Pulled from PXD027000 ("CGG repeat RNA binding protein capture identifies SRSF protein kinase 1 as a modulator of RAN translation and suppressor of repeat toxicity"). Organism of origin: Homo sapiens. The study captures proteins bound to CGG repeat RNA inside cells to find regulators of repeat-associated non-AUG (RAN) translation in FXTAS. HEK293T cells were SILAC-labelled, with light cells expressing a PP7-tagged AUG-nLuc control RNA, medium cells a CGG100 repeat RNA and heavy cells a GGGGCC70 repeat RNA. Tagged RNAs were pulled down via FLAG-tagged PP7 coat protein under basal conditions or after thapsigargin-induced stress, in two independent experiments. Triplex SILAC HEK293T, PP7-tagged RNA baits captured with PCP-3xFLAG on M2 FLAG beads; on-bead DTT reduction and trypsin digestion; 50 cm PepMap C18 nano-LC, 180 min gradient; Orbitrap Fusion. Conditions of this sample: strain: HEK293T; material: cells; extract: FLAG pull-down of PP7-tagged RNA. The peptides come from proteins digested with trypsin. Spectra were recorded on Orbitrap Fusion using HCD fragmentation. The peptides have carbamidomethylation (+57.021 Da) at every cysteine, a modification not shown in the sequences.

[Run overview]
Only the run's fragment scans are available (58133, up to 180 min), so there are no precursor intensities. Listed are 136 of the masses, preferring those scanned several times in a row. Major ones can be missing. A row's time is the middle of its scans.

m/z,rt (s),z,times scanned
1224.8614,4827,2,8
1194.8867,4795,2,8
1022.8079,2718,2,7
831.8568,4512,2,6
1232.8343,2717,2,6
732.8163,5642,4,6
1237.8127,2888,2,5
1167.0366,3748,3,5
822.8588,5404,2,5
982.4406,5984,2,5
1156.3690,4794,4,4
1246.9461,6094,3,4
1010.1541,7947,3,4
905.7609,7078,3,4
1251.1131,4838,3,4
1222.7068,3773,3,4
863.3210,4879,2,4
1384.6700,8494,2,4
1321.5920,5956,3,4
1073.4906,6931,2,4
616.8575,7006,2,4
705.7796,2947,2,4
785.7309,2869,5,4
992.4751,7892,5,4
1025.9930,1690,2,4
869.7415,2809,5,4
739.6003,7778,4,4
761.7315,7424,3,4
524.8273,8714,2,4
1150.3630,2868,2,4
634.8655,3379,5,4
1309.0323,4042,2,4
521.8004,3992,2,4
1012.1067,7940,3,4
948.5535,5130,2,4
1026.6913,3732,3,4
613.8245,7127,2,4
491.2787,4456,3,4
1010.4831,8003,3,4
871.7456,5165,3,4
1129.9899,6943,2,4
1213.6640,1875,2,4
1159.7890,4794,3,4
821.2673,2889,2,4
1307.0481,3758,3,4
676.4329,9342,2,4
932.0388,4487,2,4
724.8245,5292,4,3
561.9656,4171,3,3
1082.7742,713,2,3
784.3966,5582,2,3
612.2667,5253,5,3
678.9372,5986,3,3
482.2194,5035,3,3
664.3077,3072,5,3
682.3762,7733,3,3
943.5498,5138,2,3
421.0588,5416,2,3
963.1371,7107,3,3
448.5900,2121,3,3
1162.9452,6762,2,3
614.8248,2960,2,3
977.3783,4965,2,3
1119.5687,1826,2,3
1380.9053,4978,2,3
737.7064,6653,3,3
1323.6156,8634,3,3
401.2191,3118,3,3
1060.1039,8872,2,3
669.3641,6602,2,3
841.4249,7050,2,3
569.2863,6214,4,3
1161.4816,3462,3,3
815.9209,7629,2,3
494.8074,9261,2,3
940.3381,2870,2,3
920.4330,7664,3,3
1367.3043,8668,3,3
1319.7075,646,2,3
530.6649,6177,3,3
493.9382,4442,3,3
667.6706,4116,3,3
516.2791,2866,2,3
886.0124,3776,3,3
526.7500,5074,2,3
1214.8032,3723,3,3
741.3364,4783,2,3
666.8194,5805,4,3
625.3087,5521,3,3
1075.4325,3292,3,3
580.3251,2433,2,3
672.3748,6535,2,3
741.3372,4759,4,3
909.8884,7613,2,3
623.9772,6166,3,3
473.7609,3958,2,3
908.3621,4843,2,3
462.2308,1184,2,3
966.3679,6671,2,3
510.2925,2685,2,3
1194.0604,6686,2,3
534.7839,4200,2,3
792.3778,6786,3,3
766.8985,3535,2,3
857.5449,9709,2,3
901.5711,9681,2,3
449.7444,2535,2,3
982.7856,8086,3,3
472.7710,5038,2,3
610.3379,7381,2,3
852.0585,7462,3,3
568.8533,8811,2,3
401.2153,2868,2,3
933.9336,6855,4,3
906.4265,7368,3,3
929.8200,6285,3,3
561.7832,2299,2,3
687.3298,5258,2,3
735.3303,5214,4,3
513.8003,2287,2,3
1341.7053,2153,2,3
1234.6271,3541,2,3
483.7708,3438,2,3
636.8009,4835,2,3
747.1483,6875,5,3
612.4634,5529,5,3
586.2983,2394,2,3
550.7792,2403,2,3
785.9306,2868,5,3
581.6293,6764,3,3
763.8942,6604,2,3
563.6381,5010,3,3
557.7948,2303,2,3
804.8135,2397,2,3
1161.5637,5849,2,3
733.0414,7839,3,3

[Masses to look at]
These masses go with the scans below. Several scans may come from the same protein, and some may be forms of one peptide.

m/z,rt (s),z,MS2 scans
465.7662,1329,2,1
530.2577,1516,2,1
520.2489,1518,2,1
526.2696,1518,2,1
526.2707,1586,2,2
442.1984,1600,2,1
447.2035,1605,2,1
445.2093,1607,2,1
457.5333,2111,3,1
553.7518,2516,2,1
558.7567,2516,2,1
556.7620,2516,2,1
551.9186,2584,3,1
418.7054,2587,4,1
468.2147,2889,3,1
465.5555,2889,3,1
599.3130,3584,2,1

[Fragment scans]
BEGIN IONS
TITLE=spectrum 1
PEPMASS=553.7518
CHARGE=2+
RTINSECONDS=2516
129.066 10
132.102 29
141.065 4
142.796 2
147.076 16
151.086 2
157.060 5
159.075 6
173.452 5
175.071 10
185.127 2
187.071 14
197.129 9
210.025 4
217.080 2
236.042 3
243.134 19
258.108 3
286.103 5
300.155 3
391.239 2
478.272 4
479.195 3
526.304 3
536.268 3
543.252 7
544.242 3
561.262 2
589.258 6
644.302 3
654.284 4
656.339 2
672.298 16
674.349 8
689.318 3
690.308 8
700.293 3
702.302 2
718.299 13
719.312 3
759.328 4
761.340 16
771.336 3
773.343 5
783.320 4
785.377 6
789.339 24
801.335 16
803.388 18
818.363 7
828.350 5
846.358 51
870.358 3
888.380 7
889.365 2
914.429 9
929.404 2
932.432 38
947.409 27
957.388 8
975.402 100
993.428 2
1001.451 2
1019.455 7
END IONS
Top hit: SSEEREAGEI
Probability correct: 99%
Protein: Putative RNA-binding protein Luc7-like 2 (LUC7L2, Q9Y383)
Assigned peaks: 132.102 = y1 | 674.349 = y6 | 803.388 = y7 | 932.432 = y8 | 1019.455 = y9 | 175.071 = b2 | 589.258 = b5 | 718.299 = b6 | 789.339 = b7 | 846.358 = b8 | 975.402 = b9 | 243.134 = y2-H2O | 300.155 = y3-H2O | 656.339 = y6-H2O | 785.377 = y7-H2O | 914.429 = y8-H2O | 1001.451 = y9-H2O | 157.060 = b2-H2O | 286.103 = b3-H2O | 700.293 = b6-H2O | 828.350 = b8-H2O | 957.388 = b9-H2O | 479.195 = b9-H2O(2+) | 147.076 = a2 | 561.262 = a5 | 690.308 = a6 | 761.340 = a7 | 818.363 = a8 | 947.409 = a9 | 129.066 = int AG | 159.075 = int GE-CO | 187.071 = int GE | 217.080 = int SE | 258.108 = int EAG

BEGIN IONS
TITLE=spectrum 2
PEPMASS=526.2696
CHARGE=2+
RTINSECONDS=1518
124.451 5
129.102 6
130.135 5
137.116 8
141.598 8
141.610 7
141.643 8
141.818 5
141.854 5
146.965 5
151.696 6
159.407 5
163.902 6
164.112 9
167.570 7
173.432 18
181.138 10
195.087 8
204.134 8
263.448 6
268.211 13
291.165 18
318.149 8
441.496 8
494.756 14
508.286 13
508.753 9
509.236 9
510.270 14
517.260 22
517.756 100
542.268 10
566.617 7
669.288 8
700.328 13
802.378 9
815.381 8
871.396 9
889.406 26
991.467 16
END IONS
Top hit: R(+6)SYESANGR(+6)
Probability correct: 99%
Protein: Putative RNA-binding protein Luc7-like 2 (LUC7L2, Q9Y383)
Assigned peaks: 181.138 = y1 | 510.270 = y5 | 802.378 = y7 | 889.406 = y8 | 542.268 = b4 | 700.328 = b6 | 871.396 = b8 | 164.112 = y1-NH3 | 517.260 = precursor-H2O(2+) | 517.756 = precursor-NH3(2+)

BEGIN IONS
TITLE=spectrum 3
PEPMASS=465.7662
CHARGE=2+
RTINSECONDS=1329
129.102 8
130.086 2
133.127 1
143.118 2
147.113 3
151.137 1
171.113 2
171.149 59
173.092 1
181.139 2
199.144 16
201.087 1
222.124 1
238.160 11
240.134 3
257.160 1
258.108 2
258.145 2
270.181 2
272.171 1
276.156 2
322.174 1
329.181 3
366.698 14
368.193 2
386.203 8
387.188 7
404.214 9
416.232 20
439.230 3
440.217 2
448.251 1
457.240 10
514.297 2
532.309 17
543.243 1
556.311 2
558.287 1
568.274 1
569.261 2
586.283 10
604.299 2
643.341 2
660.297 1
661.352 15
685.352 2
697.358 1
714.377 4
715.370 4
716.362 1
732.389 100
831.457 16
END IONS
Top hit: VVAEKQEK
Probability correct: 99%
Protein: Putative RNA-binding protein Luc7-like 2 (LUC7L2, Q9Y383)
Assigned peaks: 147.113 = y1 | 276.156 = y2 | 404.214 = y3 | 532.309 = y4 | 661.352 = y5 | 732.389 = y6 | 366.698 = y6(2+) | 831.457 = y7 | 416.232 = y7(2+) | 199.144 = b2 | 270.181 = b3 | 129.102 = y1-H2O | 130.086 = y1-NH3 | 258.145 = y2-H2O | 386.203 = y3-H2O | 387.188 = y3-NH3 | 514.297 = y4-H2O | 643.341 = y5-H2O | 322.174 = y5-H2O(2+) | 714.377 = y6-H2O | 171.149 = a2 | 143.118 = int VA-CO | 171.113 = int VA | 173.092 = int AE-CO | 201.087 = int AE | 257.160 = int KQ | 258.108 = int QE | 329.181 = int AEK | 457.240 = int AEKQ

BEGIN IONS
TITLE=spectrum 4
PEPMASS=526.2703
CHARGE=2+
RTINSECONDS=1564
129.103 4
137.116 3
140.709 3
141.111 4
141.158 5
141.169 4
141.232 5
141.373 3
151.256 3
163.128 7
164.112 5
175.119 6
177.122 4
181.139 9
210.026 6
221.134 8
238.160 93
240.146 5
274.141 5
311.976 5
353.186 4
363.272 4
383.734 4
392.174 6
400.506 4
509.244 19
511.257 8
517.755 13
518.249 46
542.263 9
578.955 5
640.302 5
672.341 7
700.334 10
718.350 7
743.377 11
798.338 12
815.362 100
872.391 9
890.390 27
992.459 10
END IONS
Same precursor as scan 2. The peaks in common include scan 2's b4, b6 and y1.
Top hit: R(+6)SYESANGR(+6)
Probability correct: 99%
Protein: Putative RNA-binding protein Luc7-like 2 (LUC7L2, Q9Y383)
Assigned peaks: 181.139 = y1 | 238.160 = y2 | 542.263 = b4 | 700.334 = b6 | 163.128 = y1-H2O | 164.112 = y1-NH3 | 221.134 = y2-NH3 | 872.391 = y8-NH3 | 672.341 = a6 | 517.755 = precursor-NH3(2+)

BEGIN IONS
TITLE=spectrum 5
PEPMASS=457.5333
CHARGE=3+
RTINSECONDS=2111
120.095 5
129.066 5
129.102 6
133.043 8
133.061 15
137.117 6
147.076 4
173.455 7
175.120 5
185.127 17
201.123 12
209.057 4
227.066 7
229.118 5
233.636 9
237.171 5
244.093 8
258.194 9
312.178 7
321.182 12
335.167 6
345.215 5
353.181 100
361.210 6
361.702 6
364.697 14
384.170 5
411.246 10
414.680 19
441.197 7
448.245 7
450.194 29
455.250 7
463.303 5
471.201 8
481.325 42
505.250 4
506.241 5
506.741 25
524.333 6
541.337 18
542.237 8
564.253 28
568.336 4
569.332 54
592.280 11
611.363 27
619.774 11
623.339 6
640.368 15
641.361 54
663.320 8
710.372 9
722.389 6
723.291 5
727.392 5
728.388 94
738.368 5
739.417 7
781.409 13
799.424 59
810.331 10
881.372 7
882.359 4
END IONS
Top hit: DQDLASCDR(+10)DR(+10)
Probability correct: 99%
Protein: Putative RNA-binding protein Luc7-like 2 (LUC7L2, Q9Y383)
Assigned peaks: 185.127 = y1 | 233.636 = y3(2+) | 414.680 = y6(2+) | 450.194 = y7(2+) | 506.741 = y8(2+) | 564.253 = y9(2+) | 244.093 = b2 | 881.372 = y7-H2O | 882.359 = y7-NH3 | 441.197 = y7-H2O(2+) | 619.774 = y10-NH3(2+) | 227.066 = b2-NH3 | 133.043 = immonium C(cam)

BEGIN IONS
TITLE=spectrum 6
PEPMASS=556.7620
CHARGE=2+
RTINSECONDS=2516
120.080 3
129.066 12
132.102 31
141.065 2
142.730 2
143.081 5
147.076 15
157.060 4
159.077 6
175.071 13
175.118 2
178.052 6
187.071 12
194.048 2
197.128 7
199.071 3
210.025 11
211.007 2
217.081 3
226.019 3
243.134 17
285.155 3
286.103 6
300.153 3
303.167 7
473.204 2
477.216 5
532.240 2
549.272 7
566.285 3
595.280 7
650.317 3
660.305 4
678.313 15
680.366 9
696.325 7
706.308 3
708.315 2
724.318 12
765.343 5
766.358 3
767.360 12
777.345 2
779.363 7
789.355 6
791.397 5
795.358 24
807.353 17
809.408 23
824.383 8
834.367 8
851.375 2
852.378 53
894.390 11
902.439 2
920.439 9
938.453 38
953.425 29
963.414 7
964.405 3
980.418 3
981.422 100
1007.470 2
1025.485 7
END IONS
Relative to scan 1, the neutral mass is about 6.02 Da heavier. Shared peaks include that scan's b2 and y1. Shifted by that mass: scan 1's b5 to 595.280, b6 to 724.318, b7 to 795.358, b8 to 852.378, b9 to 981.422.
Top hit: SSEER(+6)EAGEI
Probability correct: 99%
Protein: Putative RNA-binding protein Luc7-like 2 (LUC7L2, Q9Y383)
Assigned peaks: 132.102 = y1 | 680.366 = y6 | 809.408 = y7 | 938.453 = y8 | 1025.485 = y9 | 175.071 = b2 | 595.280 = b5 | 724.318 = b6 | 795.358 = b7 | 852.378 = b8 | 981.422 = b9 | 243.134 = y2-H2O | 300.153 = y3-H2O | 791.397 = y7-H2O | 920.439 = y8-H2O | 1007.470 = y9-H2O | 157.060 = b2-H2O | 286.103 = b3-H2O | 706.308 = b6-H2O | 777.345 = b7-H2O | 834.367 = b8-H2O | 963.414 = b9-H2O | 147.076 = a2 | 696.325 = a6 | 767.360 = a7 | 824.383 = a8 | 953.425 = a9 | 129.066 = int AG | 159.077 = int GE-CO | 187.071 = int GE | 199.071 = int SE-H2O | 217.081 = int SE

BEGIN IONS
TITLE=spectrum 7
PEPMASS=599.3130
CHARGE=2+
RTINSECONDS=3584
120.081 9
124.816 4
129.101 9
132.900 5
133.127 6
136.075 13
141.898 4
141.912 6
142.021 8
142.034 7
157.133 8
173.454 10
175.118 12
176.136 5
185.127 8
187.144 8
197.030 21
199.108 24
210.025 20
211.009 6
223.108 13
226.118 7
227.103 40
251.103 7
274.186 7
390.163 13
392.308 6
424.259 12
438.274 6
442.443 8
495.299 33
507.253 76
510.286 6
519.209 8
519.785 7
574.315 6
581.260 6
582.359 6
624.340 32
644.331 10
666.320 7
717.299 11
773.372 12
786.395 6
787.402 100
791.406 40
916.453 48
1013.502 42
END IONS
Top hit: LAPEYEAAATR(+6)
Probability correct: 99%
Protein: Protein disulfide-isomerase A3 (PDIA3, P30101)
Assigned peaks: 424.259 = y4 | 495.299 = y5 | 624.340 = y6 | 787.402 = y7 | 1013.502 = y9 | 507.253 = y9(2+) | 185.127 = b2 | 916.453 = b9 | 157.133 = a2 | 199.108 = int PE-CO | 227.103 = int PE | 390.163 = int PEY | 519.209 = int PEYE | 136.075 = immonium Y

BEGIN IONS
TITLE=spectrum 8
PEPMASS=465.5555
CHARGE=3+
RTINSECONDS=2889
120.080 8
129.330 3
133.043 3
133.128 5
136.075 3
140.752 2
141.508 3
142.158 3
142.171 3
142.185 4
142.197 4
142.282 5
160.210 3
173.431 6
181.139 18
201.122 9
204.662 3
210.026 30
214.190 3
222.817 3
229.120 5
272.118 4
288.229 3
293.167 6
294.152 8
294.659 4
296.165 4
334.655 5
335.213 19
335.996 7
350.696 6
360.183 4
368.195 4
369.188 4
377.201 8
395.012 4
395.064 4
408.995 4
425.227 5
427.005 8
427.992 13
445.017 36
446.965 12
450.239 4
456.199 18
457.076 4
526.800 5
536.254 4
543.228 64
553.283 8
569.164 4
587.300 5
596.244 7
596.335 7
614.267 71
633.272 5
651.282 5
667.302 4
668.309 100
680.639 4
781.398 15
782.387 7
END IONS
Top hit: FR(+6)DQDLASCDR(+6)
Probability correct: 99%
Protein: Putative RNA-binding protein Luc7-like 2 (LUC7L2, Q9Y383)
Assigned peaks: 181.139 = y1 | 296.165 = y2 | 456.199 = y3 | 543.228 = y4 | 272.118 = y4(2+) | 614.267 = y5 | 425.227 = b3 | 553.283 = b4 | 668.309 = b5 | 334.655 = b5(2+) | 781.398 = b6 | 293.167 = b2-NH3 | 536.254 = b4-NH3 | 651.282 = b5-NH3 | 201.122 = int DL-CO | 229.120 = int DL | 120.080 = immonium F | 133.043 = immonium C(cam)

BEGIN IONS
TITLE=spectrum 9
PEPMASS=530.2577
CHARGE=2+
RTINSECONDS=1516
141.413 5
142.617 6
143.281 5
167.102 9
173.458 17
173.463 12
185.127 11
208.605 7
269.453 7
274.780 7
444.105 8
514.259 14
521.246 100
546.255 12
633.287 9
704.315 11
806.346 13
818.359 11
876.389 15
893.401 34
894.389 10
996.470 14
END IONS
Top hit: R(+10)SYESANGR(+10)
Probability correct: 99%
Protein: Putative RNA-binding protein Luc7-like 2 (LUC7L2, Q9Y383)
Assigned peaks: 185.127 = y1 | 514.259 = y5 | 893.401 = y8 | 546.255 = b4 | 633.287 = b5 | 704.315 = b6 | 818.359 = b7 | 876.389 = y8-NH3 | 521.246 = precursor-H2O(2+)

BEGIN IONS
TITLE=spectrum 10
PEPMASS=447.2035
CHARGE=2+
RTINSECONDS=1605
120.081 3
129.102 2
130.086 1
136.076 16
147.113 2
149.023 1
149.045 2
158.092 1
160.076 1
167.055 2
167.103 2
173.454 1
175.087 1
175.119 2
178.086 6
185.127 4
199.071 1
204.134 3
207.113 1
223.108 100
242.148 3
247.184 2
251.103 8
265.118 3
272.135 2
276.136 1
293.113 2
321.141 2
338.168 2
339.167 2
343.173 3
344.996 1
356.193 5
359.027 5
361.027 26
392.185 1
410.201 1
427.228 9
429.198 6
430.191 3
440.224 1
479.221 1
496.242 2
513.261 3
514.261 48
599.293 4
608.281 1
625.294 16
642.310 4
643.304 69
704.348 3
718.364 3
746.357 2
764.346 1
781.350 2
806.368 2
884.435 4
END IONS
Top hit: SYESANGR(+10)
Probability correct: 99%
Protein: Putative RNA-binding protein Luc7-like 2 (LUC7L2, Q9Y383)
Assigned peaks: 185.127 = y1 | 242.148 = y2 | 356.193 = y3 | 427.228 = y4 | 514.261 = y5 | 643.304 = y6 | 806.368 = y7 | 251.103 = b2 | 339.167 = y3-NH3 | 410.201 = y4-NH3 | 625.294 = y6-H2O | 223.108 = a2 | 265.118 = int YE-CO | 293.113 = int YE | 136.076 = immonium Y

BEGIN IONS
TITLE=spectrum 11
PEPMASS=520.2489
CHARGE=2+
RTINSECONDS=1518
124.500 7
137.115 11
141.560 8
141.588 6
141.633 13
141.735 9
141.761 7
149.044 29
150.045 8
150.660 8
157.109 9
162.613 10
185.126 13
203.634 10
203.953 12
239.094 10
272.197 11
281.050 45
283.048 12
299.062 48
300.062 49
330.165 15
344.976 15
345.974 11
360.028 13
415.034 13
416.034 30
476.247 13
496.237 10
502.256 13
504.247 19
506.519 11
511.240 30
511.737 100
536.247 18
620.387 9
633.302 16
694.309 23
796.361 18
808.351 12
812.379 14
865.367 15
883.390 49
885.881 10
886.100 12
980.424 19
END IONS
Top hit: RSYESANGR
Probability correct: 99%
Protein: Putative RNA-binding protein Luc7-like 2 (LUC7L2, Q9Y383)
Assigned peaks: 504.247 = y5 | 633.302 = y6 | 796.361 = y7 | 883.390 = y8 | 536.247 = b4 | 694.309 = b6 | 808.351 = b7 | 865.367 = b8 | 157.109 = y1-H2O | 511.240 = precursor-H2O(2+) | 511.737 = precursor-NH3(2+)

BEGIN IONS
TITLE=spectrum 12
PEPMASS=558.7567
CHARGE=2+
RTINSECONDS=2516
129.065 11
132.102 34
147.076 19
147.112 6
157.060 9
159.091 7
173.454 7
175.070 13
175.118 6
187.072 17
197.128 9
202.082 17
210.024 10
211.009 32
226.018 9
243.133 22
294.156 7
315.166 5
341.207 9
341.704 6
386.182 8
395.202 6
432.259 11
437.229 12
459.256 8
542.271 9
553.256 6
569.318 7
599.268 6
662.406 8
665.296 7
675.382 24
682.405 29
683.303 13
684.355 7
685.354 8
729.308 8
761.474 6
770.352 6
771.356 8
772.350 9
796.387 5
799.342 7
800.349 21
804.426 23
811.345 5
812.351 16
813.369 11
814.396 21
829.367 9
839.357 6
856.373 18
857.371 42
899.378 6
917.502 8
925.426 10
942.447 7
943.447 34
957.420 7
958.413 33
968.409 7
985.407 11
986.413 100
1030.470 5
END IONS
Compared with scan 1, this peptide measures about 10.01 Da heavier. Shared peaks include scan 1's b2 and y1. Moved by the same mass: that scan's b5 to 599.268, b7 to 799.342, b8 to 856.373, b9 to 985.407, y6 to 684.355.
Top hit: SSEER(+10)EAGEI
Probability correct: 99%
Protein: Putative RNA-binding protein Luc7-like 2 (LUC7L2, Q9Y383)
Assigned peaks: 132.102 = y1 | 684.355 = y6 | 942.447 = y8 | 175.070 = b2 | 599.268 = b5 | 799.342 = b7 | 856.373 = b8 | 985.407 = b9 | 243.133 = y2-H2O | 796.387 = y7-NH3 | 925.426 = y8-NH3 | 157.060 = b2-H2O | 839.357 = b8-NH3 | 147.076 = a2 | 957.420 = a9

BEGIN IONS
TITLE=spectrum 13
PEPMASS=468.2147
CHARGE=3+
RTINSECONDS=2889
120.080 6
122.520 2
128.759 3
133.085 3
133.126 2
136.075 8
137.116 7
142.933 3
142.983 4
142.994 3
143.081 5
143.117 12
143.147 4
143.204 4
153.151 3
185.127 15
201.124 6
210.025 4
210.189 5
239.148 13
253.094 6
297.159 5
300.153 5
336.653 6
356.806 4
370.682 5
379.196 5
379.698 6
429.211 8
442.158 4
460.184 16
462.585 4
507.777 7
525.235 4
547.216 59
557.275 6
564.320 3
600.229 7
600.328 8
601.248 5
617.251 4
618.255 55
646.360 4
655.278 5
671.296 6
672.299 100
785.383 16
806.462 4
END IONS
Top hit: FR(+10)DQDLASCDR(+10)
Probability correct: 99%
Protein: Putative RNA-binding protein Luc7-like 2 (LUC7L2, Q9Y383)
Assigned peaks: 185.127 = y1 | 300.153 = y2 | 460.184 = y3 | 547.216 = y4 | 618.255 = y5 | 429.211 = b3 | 557.275 = b4 | 672.299 = b5 | 336.653 = b5(2+) | 785.383 = b6 | 297.159 = b2-NH3 | 655.278 = b5-NH3 | 601.248 = b10-NH3(2+) | 120.080 = immonium F

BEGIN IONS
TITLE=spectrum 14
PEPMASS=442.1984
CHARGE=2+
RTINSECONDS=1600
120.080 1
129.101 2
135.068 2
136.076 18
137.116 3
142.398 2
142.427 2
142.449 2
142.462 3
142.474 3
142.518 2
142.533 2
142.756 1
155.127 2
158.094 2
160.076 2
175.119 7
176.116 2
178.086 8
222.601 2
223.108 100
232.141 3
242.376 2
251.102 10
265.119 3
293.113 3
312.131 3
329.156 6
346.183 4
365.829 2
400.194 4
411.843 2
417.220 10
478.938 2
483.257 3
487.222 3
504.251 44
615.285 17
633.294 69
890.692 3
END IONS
Relative to scan 10, this peptide measures about 10.01 Da lighter. The peaks in common include that scan's b2. Shifted by that mass: that scan's y1 to 175.119, y2 to 232.141, y3 to 346.183, y4 to 417.220, y5 to 504.251.
Top hit: SYESANGR
Probability correct: 99%
Protein: Putative RNA-binding protein Luc7-like 2 (LUC7L2, Q9Y383)
Assigned peaks: 175.119 = y1 | 232.141 = y2 | 346.183 = y3 | 417.220 = y4 | 504.251 = y5 | 633.294 = y6 | 251.102 = b2 | 158.094 = y1-NH3 | 329.156 = y3-NH3 | 400.194 = y4-NH3 | 487.222 = y5-NH3 | 615.285 = y6-H2O | 223.108 = a2 | 265.119 = int YE-CO | 293.113 = int YE | 136.076 = immonium Y

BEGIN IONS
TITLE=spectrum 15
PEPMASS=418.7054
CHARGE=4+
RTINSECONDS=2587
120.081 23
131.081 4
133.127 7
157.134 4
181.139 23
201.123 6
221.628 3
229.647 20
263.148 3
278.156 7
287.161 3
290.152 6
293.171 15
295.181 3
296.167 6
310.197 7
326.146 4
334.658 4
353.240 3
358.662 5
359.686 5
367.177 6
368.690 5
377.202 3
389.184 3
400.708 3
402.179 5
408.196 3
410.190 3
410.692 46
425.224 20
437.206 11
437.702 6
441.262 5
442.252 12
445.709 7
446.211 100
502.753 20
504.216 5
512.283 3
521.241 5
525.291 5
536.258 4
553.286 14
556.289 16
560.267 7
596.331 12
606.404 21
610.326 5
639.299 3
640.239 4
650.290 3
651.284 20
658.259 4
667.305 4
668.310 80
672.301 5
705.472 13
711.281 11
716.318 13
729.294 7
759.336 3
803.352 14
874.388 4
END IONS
Compared with scan 8, the neutral mass is about 277.15 Da heavier. Shared peaks include scan 8's b3, b4, b5, b5(2+), y1 and y2. Shifted by that mass, divided by the ion's charge: scan 8's y4(2+) to 410.692 (y6(2+) here).
Top hit: FR(+6)DQDLASCDR(+6)DR(+6)
Probability correct: 99%
Protein: Putative RNA-binding protein Luc7-like 2 (LUC7L2, Q9Y383)
Assigned peaks: 181.139 = y1 | 296.167 = y2 | 229.647 = y3(2+) | 287.161 = y4(2+) | 367.177 = y5(2+) | 410.692 = y6(2+) | 446.211 = y7(2+) | 502.753 = y8(2+) | 560.267 = y9(2+) | 310.197 = b2 | 425.224 = b3 | 553.286 = b4 | 668.310 = b5 | 334.658 = b5(2+) | 278.156 = y2-H2O | 441.262 = y3-NH3 | 556.289 = y4-NH3 | 716.318 = y5-NH3 | 358.662 = y5-NH3(2+) | 803.352 = y6-NH3 | 402.179 = y6-NH3(2+) | 874.388 = y7-NH3 | 437.206 = y7-H2O(2+) | 437.702 = y7-NH3(2+) | 293.171 = b2-NH3 | 408.196 = b3-NH3 | 536.258 = b4-NH3 | 651.284 = b5-NH3 | 326.146 = b5-NH3(2+) | 525.291 = a4 | 521.241 = int R(+6)DQD | 120.081 = immonium F

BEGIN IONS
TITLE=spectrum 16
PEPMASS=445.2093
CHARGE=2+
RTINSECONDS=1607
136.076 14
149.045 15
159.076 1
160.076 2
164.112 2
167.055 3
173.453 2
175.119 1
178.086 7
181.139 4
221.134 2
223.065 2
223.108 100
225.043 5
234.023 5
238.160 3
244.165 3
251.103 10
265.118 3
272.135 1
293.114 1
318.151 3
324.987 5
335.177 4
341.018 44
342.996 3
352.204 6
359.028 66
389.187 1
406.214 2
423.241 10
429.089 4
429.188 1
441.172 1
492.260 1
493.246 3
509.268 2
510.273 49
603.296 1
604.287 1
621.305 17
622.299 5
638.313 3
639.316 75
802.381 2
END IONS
Relative to scan 14, the neutral mass is about 6.02 Da heavier. The peaks in common include scan 14's b2. Shifted by that mass: that scan's y1 to 181.139, y2 to 238.160, y3 to 352.204, y4 to 423.241, y5 to 510.273.
Top hit: SYESANGR(+6)
Probability correct: 99%
Protein: Putative RNA-binding protein Luc7-like 2 (LUC7L2, Q9Y383)
Assigned peaks: 181.139 = y1 | 238.160 = y2 | 352.204 = y3 | 423.241 = y4 | 510.273 = y5 | 639.316 = y6 | 802.381 = y7 | 251.103 = b2 | 164.112 = y1-NH3 | 221.134 = y2-NH3 | 335.177 = y3-NH3 | 406.214 = y4-NH3 | 492.260 = y5-H2O | 493.246 = y5-NH3 | 621.305 = y6-H2O | 223.108 = a2 | 159.076 = int SA | 265.118 = int YE-CO | 293.114 = int YE | 136.076 = immonium Y

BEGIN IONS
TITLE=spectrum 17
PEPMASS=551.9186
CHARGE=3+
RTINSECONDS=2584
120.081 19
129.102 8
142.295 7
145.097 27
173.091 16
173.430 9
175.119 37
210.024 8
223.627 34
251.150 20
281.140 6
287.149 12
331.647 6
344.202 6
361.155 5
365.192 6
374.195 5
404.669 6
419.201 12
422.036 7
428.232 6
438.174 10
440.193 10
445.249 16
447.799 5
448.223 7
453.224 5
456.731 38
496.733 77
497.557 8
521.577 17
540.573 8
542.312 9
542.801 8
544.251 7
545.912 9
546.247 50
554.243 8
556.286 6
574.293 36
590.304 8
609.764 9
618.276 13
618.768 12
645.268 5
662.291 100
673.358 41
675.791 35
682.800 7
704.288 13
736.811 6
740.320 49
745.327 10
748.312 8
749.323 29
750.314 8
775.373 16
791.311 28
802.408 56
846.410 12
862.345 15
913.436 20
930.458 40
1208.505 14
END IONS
Top hit: FRDQDLASCDRDR
Probability correct: 99%
Protein: Putative RNA-binding protein Luc7-like 2 (LUC7L2, Q9Y383)
Assigned peaks: 175.119 = y1 | 223.627 = y3(2+) | 281.140 = y4(2+) | 361.155 = y5(2+) | 404.669 = y6(2+) | 440.193 = y7(2+) | 496.733 = y8(2+) | 554.243 = y9(2+) | 618.276 = y10(2+) | 675.791 = y11(2+) | 419.201 = b3 | 662.291 = b5 | 331.647 = b5(2+) | 775.373 = b6 | 846.410 = b7 | 1208.505 = b10 | 682.800 = b11(2+) | 740.320 = b12(2+) | 428.232 = y3-H2O | 544.251 = y4-NH3 | 704.288 = y5-NH3 | 791.311 = y6-NH3 | 862.345 = y7-NH3 | 609.764 = y10-NH3(2+) | 745.327 = y12-NH3(2+) | 287.149 = b2-NH3 | 645.268 = b5-NH3 | 545.912 = precursor-H2O(3+) | 546.247 = precursor-NH3(3+) | 120.081 = immonium F

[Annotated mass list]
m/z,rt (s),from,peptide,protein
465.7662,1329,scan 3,VVAEKQEK,LUC7L2
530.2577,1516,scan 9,R(+10)SYESANGR(+10),LUC7L2
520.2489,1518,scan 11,RSYESANGR,LUC7L2
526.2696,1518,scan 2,R(+6)SYESANGR(+6),LUC7L2
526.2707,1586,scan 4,R(+6)SYESANGR(+6),LUC7L2
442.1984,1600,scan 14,SYESANGR,LUC7L2
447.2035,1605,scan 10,SYESANGR(+10),LUC7L2
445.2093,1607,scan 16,SYESANGR(+6),LUC7L2
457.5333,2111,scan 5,DQDLASCDR(+10)DR(+10),LUC7L2
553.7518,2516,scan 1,SSEEREAGEI,LUC7L2
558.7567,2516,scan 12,SSEER(+10)EAGEI,LUC7L2
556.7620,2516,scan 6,SSEER(+6)EAGEI,LUC7L2
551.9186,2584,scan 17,FRDQDLASCDRDR,LUC7L2
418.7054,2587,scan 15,FR(+6)DQDLASCDR(+6)DR(+6),LUC7L2
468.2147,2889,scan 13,FR(+10)DQDLASCDR(+10),LUC7L2
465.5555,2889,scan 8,FR(+6)DQDLASCDR(+6),LUC7L2
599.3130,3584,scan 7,LAPEYEAAATR(+6),PDIA3

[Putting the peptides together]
- Scans 1, 2, 3, 4, 5, 6, 8, 9, 10, 11, 12, 13, 14, 15, 16 and 17: 7 peptides of Putative RNA-binding protein Luc7-like 2 (LUC7L2, Q9Y383). These scans cover residues 231-238, 340-352, 369-377 and 383-392 of its 392 residues.